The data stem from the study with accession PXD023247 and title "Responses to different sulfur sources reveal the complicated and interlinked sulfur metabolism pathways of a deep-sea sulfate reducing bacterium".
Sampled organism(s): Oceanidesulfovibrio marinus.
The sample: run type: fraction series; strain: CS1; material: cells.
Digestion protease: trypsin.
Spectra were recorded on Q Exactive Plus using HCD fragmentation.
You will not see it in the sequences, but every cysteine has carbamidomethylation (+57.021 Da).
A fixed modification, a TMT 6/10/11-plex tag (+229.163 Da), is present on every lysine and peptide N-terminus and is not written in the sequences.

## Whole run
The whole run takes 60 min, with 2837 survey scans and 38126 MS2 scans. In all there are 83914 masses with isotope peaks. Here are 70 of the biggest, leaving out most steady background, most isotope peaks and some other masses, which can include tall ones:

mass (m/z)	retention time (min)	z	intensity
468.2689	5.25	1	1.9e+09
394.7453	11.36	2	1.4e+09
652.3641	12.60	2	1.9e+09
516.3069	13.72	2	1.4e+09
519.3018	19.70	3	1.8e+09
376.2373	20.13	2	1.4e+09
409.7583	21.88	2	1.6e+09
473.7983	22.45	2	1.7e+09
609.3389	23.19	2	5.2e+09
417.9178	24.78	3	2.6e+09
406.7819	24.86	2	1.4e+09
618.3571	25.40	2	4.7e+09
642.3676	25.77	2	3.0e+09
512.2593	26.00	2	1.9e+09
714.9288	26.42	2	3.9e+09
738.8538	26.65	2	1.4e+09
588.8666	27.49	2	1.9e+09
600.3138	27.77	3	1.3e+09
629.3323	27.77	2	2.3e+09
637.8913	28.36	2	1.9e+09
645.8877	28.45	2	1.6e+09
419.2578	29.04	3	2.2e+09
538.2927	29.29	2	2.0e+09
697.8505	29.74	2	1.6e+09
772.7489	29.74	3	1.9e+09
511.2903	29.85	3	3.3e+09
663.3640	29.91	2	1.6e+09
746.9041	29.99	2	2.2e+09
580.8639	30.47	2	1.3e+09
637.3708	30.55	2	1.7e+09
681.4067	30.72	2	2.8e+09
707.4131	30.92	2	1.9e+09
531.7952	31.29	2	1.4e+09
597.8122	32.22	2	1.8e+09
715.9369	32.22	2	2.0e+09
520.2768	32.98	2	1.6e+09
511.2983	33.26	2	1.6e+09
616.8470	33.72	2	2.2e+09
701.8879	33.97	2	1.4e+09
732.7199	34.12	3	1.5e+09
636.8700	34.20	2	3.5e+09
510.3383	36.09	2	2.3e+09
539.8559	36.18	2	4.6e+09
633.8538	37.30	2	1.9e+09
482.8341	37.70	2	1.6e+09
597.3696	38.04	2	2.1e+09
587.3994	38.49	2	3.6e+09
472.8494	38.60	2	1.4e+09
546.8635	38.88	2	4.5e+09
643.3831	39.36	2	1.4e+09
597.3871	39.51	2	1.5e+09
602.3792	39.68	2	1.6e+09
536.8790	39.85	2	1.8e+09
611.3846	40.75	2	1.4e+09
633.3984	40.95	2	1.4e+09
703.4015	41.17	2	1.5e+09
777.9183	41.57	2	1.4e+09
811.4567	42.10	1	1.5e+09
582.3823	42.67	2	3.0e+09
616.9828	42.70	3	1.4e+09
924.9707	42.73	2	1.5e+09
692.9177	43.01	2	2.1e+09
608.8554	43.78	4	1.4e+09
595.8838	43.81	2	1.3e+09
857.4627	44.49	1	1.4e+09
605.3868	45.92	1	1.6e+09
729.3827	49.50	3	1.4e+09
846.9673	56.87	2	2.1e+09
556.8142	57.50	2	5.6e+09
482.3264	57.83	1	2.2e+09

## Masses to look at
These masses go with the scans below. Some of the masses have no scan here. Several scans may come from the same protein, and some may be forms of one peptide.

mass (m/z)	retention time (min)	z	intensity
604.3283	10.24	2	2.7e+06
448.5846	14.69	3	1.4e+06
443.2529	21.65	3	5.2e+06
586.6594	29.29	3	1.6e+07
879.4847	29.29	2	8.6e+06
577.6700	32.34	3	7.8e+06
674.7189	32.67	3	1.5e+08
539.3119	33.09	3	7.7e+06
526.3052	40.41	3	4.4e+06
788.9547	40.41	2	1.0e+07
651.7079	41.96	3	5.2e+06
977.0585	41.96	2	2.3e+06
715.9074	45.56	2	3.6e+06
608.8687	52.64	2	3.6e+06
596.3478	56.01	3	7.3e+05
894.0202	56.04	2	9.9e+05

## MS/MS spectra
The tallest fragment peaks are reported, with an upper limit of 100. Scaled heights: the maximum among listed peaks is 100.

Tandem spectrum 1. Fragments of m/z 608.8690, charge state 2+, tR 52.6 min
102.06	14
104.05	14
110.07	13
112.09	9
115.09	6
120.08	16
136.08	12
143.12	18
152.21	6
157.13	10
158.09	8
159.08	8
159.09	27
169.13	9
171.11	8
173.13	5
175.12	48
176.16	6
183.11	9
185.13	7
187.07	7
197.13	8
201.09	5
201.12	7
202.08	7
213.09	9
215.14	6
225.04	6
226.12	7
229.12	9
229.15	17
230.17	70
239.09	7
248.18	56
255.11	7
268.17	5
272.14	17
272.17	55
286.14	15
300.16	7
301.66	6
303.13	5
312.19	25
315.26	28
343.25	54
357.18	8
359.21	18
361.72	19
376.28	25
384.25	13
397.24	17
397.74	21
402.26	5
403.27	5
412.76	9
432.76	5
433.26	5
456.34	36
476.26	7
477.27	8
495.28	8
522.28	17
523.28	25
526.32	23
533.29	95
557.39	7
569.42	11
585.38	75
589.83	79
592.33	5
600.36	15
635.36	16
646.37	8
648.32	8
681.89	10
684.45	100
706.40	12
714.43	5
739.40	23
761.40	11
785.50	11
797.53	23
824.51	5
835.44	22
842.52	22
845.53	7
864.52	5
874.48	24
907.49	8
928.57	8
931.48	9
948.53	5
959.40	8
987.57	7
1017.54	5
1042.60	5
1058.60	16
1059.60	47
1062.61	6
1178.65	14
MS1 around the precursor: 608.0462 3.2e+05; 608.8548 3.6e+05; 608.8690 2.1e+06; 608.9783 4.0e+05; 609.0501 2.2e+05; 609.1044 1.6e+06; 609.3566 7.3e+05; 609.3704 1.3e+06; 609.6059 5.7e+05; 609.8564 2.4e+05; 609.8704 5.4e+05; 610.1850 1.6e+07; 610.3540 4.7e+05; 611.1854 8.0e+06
Proposed peptides:
1. IILDLMNR - 99%
Peak annotations: 104.05 is immonium M; 112.09 is immonium R-NH3; 158.09 is y1-NH3; 175.12 is y1; 230.17 is cleaved tag; 272.14 is y2-NH3; 315.26 is a1; 343.25 is b1; 456.34 is b2; 533.29 is y4; 569.42 is b3; 600.36 is precursor-NH3++; 648.32 is y5; 684.45 is b4; 761.40 is y6; 797.53 is b5; 874.48 is y7; 928.57 is b6

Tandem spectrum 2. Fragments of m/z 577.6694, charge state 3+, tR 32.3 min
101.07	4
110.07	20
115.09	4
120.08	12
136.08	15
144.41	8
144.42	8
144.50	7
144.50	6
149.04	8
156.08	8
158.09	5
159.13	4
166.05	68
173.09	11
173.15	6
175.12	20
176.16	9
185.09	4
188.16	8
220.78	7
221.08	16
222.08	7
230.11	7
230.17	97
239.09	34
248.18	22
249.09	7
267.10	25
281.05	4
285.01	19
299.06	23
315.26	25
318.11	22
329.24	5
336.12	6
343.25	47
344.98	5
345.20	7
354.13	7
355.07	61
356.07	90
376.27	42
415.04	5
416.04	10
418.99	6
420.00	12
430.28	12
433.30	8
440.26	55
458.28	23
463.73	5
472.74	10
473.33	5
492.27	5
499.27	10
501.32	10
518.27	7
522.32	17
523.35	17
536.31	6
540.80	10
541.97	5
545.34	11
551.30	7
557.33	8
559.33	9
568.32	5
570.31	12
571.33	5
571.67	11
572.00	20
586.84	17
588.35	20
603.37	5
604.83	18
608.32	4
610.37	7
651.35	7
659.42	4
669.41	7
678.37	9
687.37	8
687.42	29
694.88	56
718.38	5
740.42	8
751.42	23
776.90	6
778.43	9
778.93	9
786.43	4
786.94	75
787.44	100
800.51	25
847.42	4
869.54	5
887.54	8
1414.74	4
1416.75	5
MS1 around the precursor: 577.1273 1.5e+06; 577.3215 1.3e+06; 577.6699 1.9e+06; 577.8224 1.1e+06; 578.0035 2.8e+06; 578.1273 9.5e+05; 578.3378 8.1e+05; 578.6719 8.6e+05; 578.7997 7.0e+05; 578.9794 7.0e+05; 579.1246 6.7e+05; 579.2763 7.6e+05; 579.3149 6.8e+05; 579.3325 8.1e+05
Proposed peptides: unassigned

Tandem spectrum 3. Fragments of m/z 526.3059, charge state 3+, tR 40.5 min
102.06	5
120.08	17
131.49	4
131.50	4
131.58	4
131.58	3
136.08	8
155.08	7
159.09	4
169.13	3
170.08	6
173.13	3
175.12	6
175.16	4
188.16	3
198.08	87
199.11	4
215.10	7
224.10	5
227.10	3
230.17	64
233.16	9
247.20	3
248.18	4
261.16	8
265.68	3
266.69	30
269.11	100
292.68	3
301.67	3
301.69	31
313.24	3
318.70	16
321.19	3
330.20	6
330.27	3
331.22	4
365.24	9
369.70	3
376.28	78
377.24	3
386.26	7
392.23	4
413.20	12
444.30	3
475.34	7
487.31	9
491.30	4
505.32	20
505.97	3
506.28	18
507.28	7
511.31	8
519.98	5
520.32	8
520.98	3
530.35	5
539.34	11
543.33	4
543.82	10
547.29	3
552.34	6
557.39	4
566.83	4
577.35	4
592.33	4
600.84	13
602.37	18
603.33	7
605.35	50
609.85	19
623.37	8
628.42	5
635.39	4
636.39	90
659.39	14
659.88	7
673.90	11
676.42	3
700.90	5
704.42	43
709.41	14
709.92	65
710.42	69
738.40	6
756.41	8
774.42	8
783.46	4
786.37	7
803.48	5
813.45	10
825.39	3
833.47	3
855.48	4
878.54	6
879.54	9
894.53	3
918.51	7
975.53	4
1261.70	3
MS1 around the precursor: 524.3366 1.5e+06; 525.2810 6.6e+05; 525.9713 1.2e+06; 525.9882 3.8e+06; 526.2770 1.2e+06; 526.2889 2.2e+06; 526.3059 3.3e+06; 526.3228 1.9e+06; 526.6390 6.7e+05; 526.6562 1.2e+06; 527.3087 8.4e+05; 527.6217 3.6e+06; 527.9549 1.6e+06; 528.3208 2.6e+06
Proposed peptides:
1. FEVVVDGPEK - 99%
Peak annotations: 102.06 is immonium E; 120.08 is immonium F; 230.17 is cleaved tag; 292.68 is y3-H2O++; 301.69 is y3++; 321.19 is y4-H2O++; 330.20 is y4++; 376.28 is y1; 377.24 is b1; 487.31 is y2-H2O; 505.32 is y2; 506.28 is b2; 577.35 is a3; 592.33 is y9-NH3++; 602.37 is y3; 605.35 is b3; 659.39 is y4; 676.42 is a4; 704.42 is b4; 756.41 is y5-H2O; 774.42 is y5; 803.48 is b5; 855.48 is y6-H2O; 918.51 is b6; 975.53 is b7

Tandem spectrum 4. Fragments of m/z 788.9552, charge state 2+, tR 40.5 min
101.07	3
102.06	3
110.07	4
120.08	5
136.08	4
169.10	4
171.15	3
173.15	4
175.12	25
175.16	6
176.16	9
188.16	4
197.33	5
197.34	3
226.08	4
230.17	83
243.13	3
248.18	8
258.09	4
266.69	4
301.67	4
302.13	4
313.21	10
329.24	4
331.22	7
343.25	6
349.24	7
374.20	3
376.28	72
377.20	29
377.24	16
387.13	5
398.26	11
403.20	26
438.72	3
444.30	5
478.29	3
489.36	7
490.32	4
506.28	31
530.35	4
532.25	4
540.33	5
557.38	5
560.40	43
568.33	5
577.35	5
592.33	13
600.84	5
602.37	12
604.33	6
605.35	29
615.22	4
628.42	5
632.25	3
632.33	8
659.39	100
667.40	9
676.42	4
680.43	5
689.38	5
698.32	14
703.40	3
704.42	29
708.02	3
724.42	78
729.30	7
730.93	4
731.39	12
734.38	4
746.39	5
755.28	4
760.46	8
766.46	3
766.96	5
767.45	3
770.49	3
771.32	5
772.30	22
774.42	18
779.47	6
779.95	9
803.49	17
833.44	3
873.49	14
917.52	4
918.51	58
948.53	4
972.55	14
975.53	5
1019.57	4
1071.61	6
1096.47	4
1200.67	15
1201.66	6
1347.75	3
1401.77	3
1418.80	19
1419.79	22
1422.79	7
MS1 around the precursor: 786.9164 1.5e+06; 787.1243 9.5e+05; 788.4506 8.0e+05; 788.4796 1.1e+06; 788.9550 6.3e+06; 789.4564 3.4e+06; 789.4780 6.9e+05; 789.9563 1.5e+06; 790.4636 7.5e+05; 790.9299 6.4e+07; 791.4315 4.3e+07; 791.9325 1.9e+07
The same neutral mass as scan 3, in a different charge state and at about the same time. The peaks in common include that scan's b4, b5, b6, b7, y1, y3, y4 and y5.
Proposed peptides:
1. FEVVVDGPEK - 99%
Peak annotations: 102.06 is immonium E; 120.08 is immonium F; 230.17 is cleaved tag; 349.24 is a1; 376.28 is y1; 377.24 is b1; 478.29 is a2; 506.28 is b2; 577.35 is a3; 592.33 is y9-NH3++; 602.37 is y3; 605.35 is b3; 659.39 is y4; 676.42 is a4; 704.42 is b4; 774.42 is y5; 803.49 is b5; 873.49 is y6; 918.51 is b6; 972.55 is y7; 975.53 is b7; 1200.67 is y9

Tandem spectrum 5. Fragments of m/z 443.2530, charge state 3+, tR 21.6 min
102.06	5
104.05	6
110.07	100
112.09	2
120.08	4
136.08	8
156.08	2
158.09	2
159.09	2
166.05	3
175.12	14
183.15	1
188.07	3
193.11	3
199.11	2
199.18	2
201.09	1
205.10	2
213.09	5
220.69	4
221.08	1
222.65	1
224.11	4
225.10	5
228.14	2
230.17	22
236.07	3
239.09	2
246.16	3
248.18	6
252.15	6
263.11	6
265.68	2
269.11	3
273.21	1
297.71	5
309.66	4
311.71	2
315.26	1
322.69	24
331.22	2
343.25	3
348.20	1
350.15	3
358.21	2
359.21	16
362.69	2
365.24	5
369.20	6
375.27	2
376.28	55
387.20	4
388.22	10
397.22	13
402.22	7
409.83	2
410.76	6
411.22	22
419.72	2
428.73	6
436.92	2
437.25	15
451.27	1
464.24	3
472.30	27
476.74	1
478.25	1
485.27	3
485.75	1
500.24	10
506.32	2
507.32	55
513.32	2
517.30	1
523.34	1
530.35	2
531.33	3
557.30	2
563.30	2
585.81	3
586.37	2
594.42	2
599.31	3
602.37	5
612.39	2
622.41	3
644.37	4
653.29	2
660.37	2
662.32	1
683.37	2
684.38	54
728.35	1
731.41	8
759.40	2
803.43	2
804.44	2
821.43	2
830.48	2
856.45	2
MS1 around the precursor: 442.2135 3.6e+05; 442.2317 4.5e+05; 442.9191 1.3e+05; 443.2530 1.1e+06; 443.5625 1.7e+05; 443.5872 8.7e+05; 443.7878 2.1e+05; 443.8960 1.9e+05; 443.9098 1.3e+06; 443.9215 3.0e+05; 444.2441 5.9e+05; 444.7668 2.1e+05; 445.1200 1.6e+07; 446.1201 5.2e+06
Proposed peptides:
1. EIPDHMK - 99%
Peak annotations: 102.06 is immonium E; 104.05 is immonium M; 110.07 is immonium H; 213.09 is int(PD); 230.17 is cleaved tag; 269.11 is int(HM); 322.69 is y3++; 331.22 is a1; 350.15 is int(PDH); 359.21 is b1; 376.28 is y1; 402.22 is b5-H2O++; 411.22 is b5++; 419.72 is y5-H2O++; 428.73 is y5++; 437.25 is precursor-H2O+++; 472.30 is b2; 476.74 is b6++; 485.27 is y6++; 507.32 is y2; 644.37 is y3; 684.38 is b4; 759.40 is y4; 803.43 is b5-H2O; 821.43 is b5; 856.45 is y5

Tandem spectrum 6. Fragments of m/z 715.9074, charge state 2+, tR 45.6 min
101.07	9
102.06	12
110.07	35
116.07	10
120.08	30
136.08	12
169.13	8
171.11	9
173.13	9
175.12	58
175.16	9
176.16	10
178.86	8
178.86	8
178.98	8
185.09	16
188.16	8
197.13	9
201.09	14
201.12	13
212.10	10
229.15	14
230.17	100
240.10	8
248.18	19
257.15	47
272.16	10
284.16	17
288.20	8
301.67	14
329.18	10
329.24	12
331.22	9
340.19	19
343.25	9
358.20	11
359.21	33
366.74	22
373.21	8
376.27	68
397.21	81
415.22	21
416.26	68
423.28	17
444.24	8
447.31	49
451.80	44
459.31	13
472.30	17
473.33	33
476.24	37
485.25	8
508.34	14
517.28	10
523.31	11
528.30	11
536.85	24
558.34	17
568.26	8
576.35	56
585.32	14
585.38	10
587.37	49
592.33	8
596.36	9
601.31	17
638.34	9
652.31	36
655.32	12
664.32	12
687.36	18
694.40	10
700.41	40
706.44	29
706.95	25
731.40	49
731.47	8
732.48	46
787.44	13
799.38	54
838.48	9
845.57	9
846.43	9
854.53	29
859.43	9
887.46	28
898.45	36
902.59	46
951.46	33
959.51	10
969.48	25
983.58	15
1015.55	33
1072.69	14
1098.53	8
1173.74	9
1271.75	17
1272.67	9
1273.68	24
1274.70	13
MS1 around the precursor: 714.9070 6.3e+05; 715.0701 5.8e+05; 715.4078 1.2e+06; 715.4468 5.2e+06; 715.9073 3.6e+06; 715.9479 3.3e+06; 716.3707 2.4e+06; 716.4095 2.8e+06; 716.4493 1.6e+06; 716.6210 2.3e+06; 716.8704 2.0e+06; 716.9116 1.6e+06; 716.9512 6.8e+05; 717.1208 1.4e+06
Proposed peptides:
1. ELLDSIDQLR - 99%
Peak annotations: 101.07 is immonium Q; 102.06 is immonium E; 175.12 is y1; 230.17 is cleaved tag; 288.20 is y2; 331.22 is a1; 359.21 is b1; 416.26 is y3; 472.30 is b2; 585.38 is b3; 700.41 is b4; 731.40 is y6; 787.44 is b5; 846.43 is y7; 959.51 is y8; 1015.55 is b7
Probable second peptide in the scan: YSGDFVAEQTVTTVALPSEDM(+15.99)K (4+, m/z 716.37): 376.27 is y1; 523.31 is y2; 638.34 is y3; 652.31 is b4; 799.38 is b5; 898.45 is b6; 951.46 is y6; 969.48 is b7; 1098.53 is b8

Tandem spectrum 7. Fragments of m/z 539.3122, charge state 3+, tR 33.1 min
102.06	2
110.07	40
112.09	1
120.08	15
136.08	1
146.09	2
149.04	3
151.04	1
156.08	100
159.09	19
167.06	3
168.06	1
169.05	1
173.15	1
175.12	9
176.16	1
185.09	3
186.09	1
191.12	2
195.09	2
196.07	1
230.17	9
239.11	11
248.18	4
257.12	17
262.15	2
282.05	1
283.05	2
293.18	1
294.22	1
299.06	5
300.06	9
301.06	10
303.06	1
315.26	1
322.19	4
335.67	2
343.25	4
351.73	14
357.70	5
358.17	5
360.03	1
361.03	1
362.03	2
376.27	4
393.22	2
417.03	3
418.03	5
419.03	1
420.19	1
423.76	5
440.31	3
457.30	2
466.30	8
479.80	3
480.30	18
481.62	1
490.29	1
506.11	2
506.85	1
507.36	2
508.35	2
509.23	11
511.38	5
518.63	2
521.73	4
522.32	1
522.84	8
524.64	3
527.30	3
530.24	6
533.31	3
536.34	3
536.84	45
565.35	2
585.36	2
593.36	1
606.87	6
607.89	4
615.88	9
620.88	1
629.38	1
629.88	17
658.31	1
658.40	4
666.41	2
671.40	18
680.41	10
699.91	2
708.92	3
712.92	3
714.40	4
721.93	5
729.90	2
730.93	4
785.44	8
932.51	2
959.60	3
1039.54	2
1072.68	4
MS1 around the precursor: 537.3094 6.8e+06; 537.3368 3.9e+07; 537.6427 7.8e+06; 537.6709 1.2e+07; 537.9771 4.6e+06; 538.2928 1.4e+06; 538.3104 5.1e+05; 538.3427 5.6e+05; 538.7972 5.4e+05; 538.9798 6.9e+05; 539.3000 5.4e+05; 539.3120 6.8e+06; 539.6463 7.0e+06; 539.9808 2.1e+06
Proposed peptides:
1. KDGSLLWTTH - 99%
Peak annotations: 110.07 is immonium H; 156.08 is y1; 159.09 is immonium W; 230.17 is cleaved tag; 239.11 is y2-H2O; 257.12 is y2; 294.22 is b1++; 351.73 is b2++; 358.17 is y3; 423.76 is b4++; 480.30 is b5++; 533.31 is precursor-H2O+++; 536.84 is b6++; 620.88 is b7-H2O++; 629.88 is b7++; 671.40 is b8-H2O++; 680.41 is b8++; 721.93 is b9-H2O++; 730.93 is b9++; 959.60 is b5; 1072.68 is b6

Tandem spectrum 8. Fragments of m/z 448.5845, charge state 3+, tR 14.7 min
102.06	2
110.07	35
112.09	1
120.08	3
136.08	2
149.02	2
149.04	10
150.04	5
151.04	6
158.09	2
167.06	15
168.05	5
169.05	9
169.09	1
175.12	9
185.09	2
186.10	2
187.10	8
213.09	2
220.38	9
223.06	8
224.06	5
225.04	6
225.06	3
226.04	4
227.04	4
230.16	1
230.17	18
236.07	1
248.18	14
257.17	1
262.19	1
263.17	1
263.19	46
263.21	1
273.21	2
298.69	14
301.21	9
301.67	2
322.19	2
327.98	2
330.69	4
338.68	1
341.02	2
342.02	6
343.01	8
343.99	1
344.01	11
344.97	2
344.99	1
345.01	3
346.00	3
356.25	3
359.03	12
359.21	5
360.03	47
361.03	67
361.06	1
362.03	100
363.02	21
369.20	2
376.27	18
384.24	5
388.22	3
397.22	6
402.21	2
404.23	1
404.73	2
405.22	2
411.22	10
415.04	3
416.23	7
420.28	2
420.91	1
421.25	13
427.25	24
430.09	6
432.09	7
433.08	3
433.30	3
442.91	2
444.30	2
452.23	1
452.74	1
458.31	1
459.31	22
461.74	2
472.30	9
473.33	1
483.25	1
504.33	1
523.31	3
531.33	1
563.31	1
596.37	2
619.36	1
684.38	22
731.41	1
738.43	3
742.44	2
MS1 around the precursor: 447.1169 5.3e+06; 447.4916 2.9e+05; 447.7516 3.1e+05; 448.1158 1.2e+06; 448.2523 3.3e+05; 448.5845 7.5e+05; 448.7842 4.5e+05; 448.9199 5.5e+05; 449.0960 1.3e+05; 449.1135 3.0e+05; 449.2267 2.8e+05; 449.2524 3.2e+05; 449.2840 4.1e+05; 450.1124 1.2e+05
Compared with scan 5, this peptide measures about 15.99 Da heavier. The peaks in common include scan 5's b1, b2, b4, b5++ and y1. Moved by the same mass, divided by the ion's charge: scan 5's y2 to 523.31, y3++ to 330.69.
Proposed peptides:
1. EIPDHM(+15.99)K - 90%
Peak annotations: 102.06 is immonium E; 110.07 is immonium H; 230.17 is cleaved tag; 298.69 is y3-CH4SO++; 330.69 is y3++; 359.21 is b1; 376.27 is y1; 402.21 is b5-H2O++; 411.22 is b5++; 427.25 is precursor-CH4SO+++; 444.30 is a2; 459.31 is y2-CH4SO; 472.30 is b2; 523.31 is y2; 596.37 is y3-CH4SO; 684.38 is b4

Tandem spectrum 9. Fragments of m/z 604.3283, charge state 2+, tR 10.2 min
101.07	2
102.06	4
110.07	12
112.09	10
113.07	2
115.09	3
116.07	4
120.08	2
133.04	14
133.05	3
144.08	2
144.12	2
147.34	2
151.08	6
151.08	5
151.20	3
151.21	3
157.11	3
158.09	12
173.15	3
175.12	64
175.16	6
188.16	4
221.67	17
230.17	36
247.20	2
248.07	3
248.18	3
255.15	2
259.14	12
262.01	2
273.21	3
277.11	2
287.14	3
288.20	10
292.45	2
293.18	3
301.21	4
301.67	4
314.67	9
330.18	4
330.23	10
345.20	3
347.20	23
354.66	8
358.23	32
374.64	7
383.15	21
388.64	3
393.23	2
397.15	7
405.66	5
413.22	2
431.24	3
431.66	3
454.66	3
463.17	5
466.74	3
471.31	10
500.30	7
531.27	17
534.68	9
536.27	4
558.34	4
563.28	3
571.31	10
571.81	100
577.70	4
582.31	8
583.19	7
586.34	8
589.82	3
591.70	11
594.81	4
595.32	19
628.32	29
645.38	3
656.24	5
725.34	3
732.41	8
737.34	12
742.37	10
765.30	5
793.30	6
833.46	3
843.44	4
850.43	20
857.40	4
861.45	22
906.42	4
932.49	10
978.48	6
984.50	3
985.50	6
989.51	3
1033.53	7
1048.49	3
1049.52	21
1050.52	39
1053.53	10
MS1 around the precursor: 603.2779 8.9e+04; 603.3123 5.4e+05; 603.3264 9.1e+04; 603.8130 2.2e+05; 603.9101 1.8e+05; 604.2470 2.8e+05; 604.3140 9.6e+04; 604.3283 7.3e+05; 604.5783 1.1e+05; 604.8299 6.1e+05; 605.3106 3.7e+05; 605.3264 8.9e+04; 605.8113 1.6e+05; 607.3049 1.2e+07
Proposed peptides:
1. QLSSSEATR - 99%
Peak annotations: 101.07 is immonium Q; 102.06 is immonium E; 112.09 is immonium R-NH3; 157.11 is y1-H2O; 158.09 is y1-NH3; 175.12 is y1; 230.17 is cleaved tag; 259.14 is y2-NH3; 330.18 is y3-NH3; 330.23 is a1; 347.20 is y3; 358.23 is b1; 471.31 is b2; 558.34 is b3; 563.28 is y5; 595.32 is precursor-H2O++; 645.38 is b4; 732.41 is b5; 737.34 is y7; 833.46 is a6; 843.44 is b6-H2O; 850.43 is y8; 861.45 is b6; 932.49 is b7; 1033.53 is b8

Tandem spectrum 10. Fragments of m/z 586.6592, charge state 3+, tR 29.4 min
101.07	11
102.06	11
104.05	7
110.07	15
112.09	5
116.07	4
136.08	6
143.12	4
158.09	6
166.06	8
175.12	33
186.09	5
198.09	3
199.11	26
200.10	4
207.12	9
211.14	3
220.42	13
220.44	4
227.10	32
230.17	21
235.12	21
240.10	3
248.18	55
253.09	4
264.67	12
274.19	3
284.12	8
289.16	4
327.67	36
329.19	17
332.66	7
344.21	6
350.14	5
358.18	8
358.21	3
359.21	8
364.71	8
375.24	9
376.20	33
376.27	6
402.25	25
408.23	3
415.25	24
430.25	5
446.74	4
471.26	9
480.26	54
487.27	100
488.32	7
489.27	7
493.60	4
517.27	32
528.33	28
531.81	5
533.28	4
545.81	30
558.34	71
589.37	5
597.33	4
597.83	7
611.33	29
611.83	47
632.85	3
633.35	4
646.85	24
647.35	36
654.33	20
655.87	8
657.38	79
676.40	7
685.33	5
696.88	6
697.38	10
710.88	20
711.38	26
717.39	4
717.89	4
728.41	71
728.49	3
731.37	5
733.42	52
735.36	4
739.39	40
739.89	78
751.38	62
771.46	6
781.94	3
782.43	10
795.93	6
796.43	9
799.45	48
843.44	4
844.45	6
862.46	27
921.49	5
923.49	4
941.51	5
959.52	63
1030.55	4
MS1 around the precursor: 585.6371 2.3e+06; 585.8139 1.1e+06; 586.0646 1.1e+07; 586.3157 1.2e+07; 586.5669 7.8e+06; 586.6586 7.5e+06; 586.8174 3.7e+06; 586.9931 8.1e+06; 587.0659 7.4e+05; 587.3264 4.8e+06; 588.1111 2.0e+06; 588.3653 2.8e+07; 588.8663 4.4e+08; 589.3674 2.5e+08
Proposed peptides:
1. NALEAAPEGSTITVR - 99%
Peak annotations: 102.06 is immonium E; 112.09 is immonium R-NH3; 158.09 is y1-NH3; 175.12 is y1; 230.17 is cleaved tag; 274.19 is y2; 284.12 is int(PEG); 344.21 is b1; 358.21 is y3-NH3; 375.24 is y3; 415.25 is b2; 471.26 is y9-H2O++; 480.26 is y9++; 488.32 is y4; 528.33 is b3; 589.37 is y5; 657.38 is b4; 676.40 is y6; 711.38 is b5-NH3; 728.41 is b5; 733.42 is y7; 771.46 is a6; 799.45 is b6; 844.45 is y8-H2O; 862.46 is y8; 941.51 is y9-H2O; 959.52 is y9; 1030.55 is y10

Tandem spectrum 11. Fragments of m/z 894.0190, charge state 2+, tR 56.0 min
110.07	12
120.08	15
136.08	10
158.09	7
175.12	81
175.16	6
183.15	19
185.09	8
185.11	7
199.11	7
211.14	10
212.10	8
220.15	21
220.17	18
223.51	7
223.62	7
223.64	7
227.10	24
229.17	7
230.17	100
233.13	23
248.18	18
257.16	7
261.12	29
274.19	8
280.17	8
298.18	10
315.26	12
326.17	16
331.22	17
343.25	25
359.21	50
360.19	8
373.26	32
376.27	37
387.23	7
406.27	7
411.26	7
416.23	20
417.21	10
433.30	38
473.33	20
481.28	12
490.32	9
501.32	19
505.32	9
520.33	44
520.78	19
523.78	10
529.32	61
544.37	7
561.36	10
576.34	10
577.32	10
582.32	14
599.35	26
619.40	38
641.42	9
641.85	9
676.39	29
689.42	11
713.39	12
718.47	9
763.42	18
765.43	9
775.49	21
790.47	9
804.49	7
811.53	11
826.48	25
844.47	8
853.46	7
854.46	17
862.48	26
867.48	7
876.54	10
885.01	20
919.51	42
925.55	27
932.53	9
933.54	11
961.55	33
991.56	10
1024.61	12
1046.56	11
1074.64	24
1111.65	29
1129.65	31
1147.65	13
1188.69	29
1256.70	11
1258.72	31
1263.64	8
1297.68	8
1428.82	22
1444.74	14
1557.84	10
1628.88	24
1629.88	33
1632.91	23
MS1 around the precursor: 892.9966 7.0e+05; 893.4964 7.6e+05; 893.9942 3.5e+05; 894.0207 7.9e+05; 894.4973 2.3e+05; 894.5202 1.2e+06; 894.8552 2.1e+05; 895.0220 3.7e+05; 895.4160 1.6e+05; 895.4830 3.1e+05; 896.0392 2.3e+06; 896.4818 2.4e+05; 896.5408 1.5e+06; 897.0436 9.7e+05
Proposed peptides:
1. EGLFSVVLNPEVVR - 99%
Peak annotations: 120.08 is immonium F; 158.09 is y1-NH3; 175.12 is y1; 230.17 is cleaved tag; 257.16 is y2-NH3; 274.19 is y2; 326.17 is int(PEV); 331.22 is a1; 359.21 is b1; 373.26 is y3; 416.23 is b2; 501.32 is a3; 529.32 is b3; 582.32 is y5-NH3; 599.35 is y5; 676.39 is b4; 713.39 is y6; 763.42 is b5; 826.48 is y7; 844.47 is b6-H2O; 862.48 is b6; 885.01 is precursor-H2O++; 925.55 is y8; 961.55 is b7; 1024.61 is y9; 1074.64 is b8; 1111.65 is y10; 1188.69 is b9; 1258.72 is y11; 1428.82 is y13

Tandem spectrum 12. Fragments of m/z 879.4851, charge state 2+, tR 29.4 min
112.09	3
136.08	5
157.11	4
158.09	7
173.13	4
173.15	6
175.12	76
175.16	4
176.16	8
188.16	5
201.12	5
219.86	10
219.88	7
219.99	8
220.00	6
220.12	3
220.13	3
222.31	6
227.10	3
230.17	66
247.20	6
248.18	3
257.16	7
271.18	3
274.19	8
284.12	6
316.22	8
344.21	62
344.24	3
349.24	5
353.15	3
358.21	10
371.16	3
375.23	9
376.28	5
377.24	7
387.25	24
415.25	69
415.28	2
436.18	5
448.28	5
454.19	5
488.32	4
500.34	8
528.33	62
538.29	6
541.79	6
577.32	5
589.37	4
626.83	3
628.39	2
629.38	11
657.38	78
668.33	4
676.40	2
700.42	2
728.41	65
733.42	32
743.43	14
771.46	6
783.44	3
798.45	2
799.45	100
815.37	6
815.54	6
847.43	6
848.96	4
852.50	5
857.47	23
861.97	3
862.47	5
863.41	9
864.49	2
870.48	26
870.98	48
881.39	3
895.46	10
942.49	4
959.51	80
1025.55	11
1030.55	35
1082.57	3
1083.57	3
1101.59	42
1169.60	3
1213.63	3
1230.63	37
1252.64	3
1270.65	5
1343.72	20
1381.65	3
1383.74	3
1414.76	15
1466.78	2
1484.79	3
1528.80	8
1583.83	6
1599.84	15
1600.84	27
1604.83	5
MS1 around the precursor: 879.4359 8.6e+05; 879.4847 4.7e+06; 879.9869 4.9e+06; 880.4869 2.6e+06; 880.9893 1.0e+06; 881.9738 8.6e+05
The same neutral mass as scan 10, at another charge and at about the same time. Recurring here: scan 10's y3, y4, y5, y6, y7, y8, y9 and y10.
Proposed peptides:
1. NALEAAPEGSTITVR - 99%
Peak annotations: 112.09 is immonium R-NH3; 157.11 is y1-H2O; 158.09 is y1-NH3; 173.13 is int(TV-CO); 175.12 is y1; 201.12 is int(TV); 227.10 is int(PE); 230.17 is cleaved tag; 257.16 is y2-NH3; 274.19 is y2; 284.12 is int(PEG); 316.22 is a1; 344.21 is b1; 358.21 is y3-NH3; 371.16 is int(PEGS); 375.23 is y3; 387.25 is a2; 415.25 is b2; 488.32 is y4; 500.34 is a3; 528.33 is b3; 589.37 is y5; 629.38 is a4; 657.38 is b4; 676.40 is y6; 700.42 is a5; 728.41 is b5; 733.42 is y7; 771.46 is a6; 799.45 is b6; 862.47 is y8; 870.48 is precursor-H2O++; 870.98 is precursor-NH3++; 942.49 is y9-NH3; 959.51 is y9; 1025.55 is b8; 1030.55 is y10; 1082.57 is b9; 1083.57 is y11-H2O; 1101.59 is y11; 1169.60 is b10; 1230.63 is y12; 1252.64 is b11-H2O; 1270.65 is b11; 1343.72 is y13; 1383.74 is b12; 1414.76 is y14; 1466.78 is b13-H2O; 1484.79 is b13; 1583.83 is b14

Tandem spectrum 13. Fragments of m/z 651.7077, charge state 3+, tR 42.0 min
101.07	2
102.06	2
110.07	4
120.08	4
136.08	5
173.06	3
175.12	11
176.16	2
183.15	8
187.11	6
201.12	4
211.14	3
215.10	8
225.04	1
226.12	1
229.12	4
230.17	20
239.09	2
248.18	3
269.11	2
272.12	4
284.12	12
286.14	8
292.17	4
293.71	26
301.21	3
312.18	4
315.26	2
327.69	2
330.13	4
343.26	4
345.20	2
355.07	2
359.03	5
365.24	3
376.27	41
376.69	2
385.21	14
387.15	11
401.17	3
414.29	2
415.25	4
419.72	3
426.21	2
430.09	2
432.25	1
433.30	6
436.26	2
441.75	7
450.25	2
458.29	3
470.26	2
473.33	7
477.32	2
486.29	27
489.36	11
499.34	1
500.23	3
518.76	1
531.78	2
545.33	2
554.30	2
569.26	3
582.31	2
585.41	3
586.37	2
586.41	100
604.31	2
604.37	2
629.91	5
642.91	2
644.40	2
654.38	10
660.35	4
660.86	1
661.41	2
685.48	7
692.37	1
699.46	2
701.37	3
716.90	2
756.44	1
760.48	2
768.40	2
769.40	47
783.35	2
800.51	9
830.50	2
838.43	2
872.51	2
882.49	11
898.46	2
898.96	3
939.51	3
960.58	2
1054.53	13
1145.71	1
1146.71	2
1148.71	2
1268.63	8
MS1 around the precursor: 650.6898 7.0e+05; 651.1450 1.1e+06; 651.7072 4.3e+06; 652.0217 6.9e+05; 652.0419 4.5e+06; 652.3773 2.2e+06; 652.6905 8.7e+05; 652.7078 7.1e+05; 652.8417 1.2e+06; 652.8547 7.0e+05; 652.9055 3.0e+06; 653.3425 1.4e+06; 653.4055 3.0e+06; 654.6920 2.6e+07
Proposed peptides:
1. ANAPADIGDVDVPIK - 99%
Peak annotations: 173.06 is int(GD); 183.15 is int(PI-CO); 187.11 is int(DV-CO); 201.12 is int(DI-CO); 211.14 is int(PI); 215.10 is int(DV); 229.12 is int(DI); 230.17 is cleaved tag; 272.12 is int(GDV); 284.12 is int(PAD); 286.14 is int(DIG); 293.71 is y3++; 301.21 is b1; 330.13 is int(DVD); 376.27 is y1; 385.21 is int(IGDV); 387.15 is int(GDVD); 401.17 is int(DIGD); 415.25 is b2; 458.29 is a3; 486.29 is b3; 489.36 is y2; 569.26 is int(PADIGD); 586.41 is y3; 654.38 is b5; 685.48 is y4; 769.40 is b6; 800.51 is y5; 882.49 is b7; 939.51 is b8; 1054.53 is b9; 1268.63 is b11

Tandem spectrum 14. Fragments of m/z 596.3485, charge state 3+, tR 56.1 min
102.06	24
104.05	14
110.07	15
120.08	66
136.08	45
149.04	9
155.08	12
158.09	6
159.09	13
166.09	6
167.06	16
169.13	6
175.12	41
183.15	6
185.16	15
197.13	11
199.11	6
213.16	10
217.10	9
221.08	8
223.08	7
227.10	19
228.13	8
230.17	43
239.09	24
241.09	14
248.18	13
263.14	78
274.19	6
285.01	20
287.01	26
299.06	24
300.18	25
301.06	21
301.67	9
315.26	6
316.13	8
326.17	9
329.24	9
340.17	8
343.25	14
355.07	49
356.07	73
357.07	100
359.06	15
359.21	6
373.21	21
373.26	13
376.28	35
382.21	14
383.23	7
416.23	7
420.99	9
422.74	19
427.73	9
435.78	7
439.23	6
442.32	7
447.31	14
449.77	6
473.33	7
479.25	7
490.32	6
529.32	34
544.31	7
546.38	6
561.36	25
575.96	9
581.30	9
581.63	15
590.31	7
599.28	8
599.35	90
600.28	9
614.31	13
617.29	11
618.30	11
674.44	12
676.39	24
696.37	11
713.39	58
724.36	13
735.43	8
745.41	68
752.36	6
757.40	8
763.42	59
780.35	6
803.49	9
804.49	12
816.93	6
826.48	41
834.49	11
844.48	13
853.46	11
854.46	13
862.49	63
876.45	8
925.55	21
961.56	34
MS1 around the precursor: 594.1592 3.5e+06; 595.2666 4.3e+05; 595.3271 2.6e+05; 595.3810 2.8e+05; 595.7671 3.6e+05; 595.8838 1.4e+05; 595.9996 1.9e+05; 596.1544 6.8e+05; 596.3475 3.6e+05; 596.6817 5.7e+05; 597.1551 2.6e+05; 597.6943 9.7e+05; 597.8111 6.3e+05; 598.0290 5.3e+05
The same neutral mass as scan 11, at another charge and at about the same time. The peaks in common include scan 11's b7, y1, y2, y3, y5, y6, y7 and y8.
Proposed peptides:
1. EGLFSVVLNPEVVR - 99%
Peak annotations: 102.06 is immonium E; 120.08 is immonium F; 158.09 is y1-NH3; 175.12 is y1; 230.17 is cleaved tag; 274.19 is y2; 300.18 is y5++; 326.17 is int(PEV); 359.21 is b1; 373.26 is y3; 416.23 is b2; 529.32 is b3; 599.35 is y5; 676.39 is b4; 696.37 is y6-NH3; 713.39 is y6; 735.43 is a5; 745.41 is b5-H2O; 763.42 is b5; 826.48 is y7; 834.49 is a6; 844.48 is b6-H2O; 862.49 is b6; 925.55 is y8; 961.56 is b7
Probable second peptide in the scan: LFALEEPGFIYTR (3+, m/z 595.67): 439.23 is y3; 490.32 is b2; 561.36 is b3; 674.44 is b4; 803.49 is b5; 853.46 is y7

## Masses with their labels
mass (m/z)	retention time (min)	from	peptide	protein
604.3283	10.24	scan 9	QLSSSEATR	HDOD domain-containing protein (A0A6P1ZPL7)
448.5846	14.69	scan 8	EIPDHM(+15.99)K	PAS domain-containing protein (A0A6P1ZG63)
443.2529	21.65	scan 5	EIPDHMK	PAS domain-containing protein (A0A6P1ZG63)
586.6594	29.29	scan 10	NALEAAPEGSTITVR	histidine kinase (A0A6P1ZGB9)
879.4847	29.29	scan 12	NALEAAPEGSTITVR	histidine kinase (A0A6P1ZGB9)
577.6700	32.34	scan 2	unlabelled	-
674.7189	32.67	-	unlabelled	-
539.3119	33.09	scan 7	KDGSLLWTTH	histidine kinase (A0A6P1ZGB9)
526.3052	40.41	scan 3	FEVVVDGPEK	histidine kinase (A0A6P1ZGB9)
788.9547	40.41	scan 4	FEVVVDGPEK	histidine kinase (A0A6P1ZGB9)
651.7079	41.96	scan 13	ANAPADIGDVDVPIK	PAS domain-containing protein (A0A6P1ZG63)
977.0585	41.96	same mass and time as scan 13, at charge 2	ANAPADIGDVDVPIK	PAS domain-containing protein (A0A6P1ZG63)
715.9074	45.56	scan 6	ELLDSIDQLR	HDOD domain-containing protein (A0A6P1ZPL7)
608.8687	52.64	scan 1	IILDLMNR	HDOD domain-containing protein (A0A6P1ZPL7)
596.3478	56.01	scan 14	EGLFSVVLNPEVVR	PAS domain-containing protein (A0A6P1ZG63)
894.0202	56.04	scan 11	EGLFSVVLNPEVVR	PAS domain-containing protein (A0A6P1ZG63)

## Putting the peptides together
- Scans 1, 6 and 9: 3 peptides of HDOD domain-containing protein (DQK91_00545, A0A6P1ZPL7). These scans cover residues 106-115, 153-160 and 205-213 of its 414 residues.
- Scans 3, 4, 7, 10 and 12: 3 peptides of histidine kinase (DQK91_11660, A0A6P1ZGB9). These scans cover residues 117-126, 256-265 and 289-303 of its 383 residues.
- Scans 5, 8, 11, 13 and 14: 3 peptides of PAS domain-containing protein (DQK91_10345, A0A6P1ZG63). These scans cover residues 83-96 and 414-435 of its 485 residues.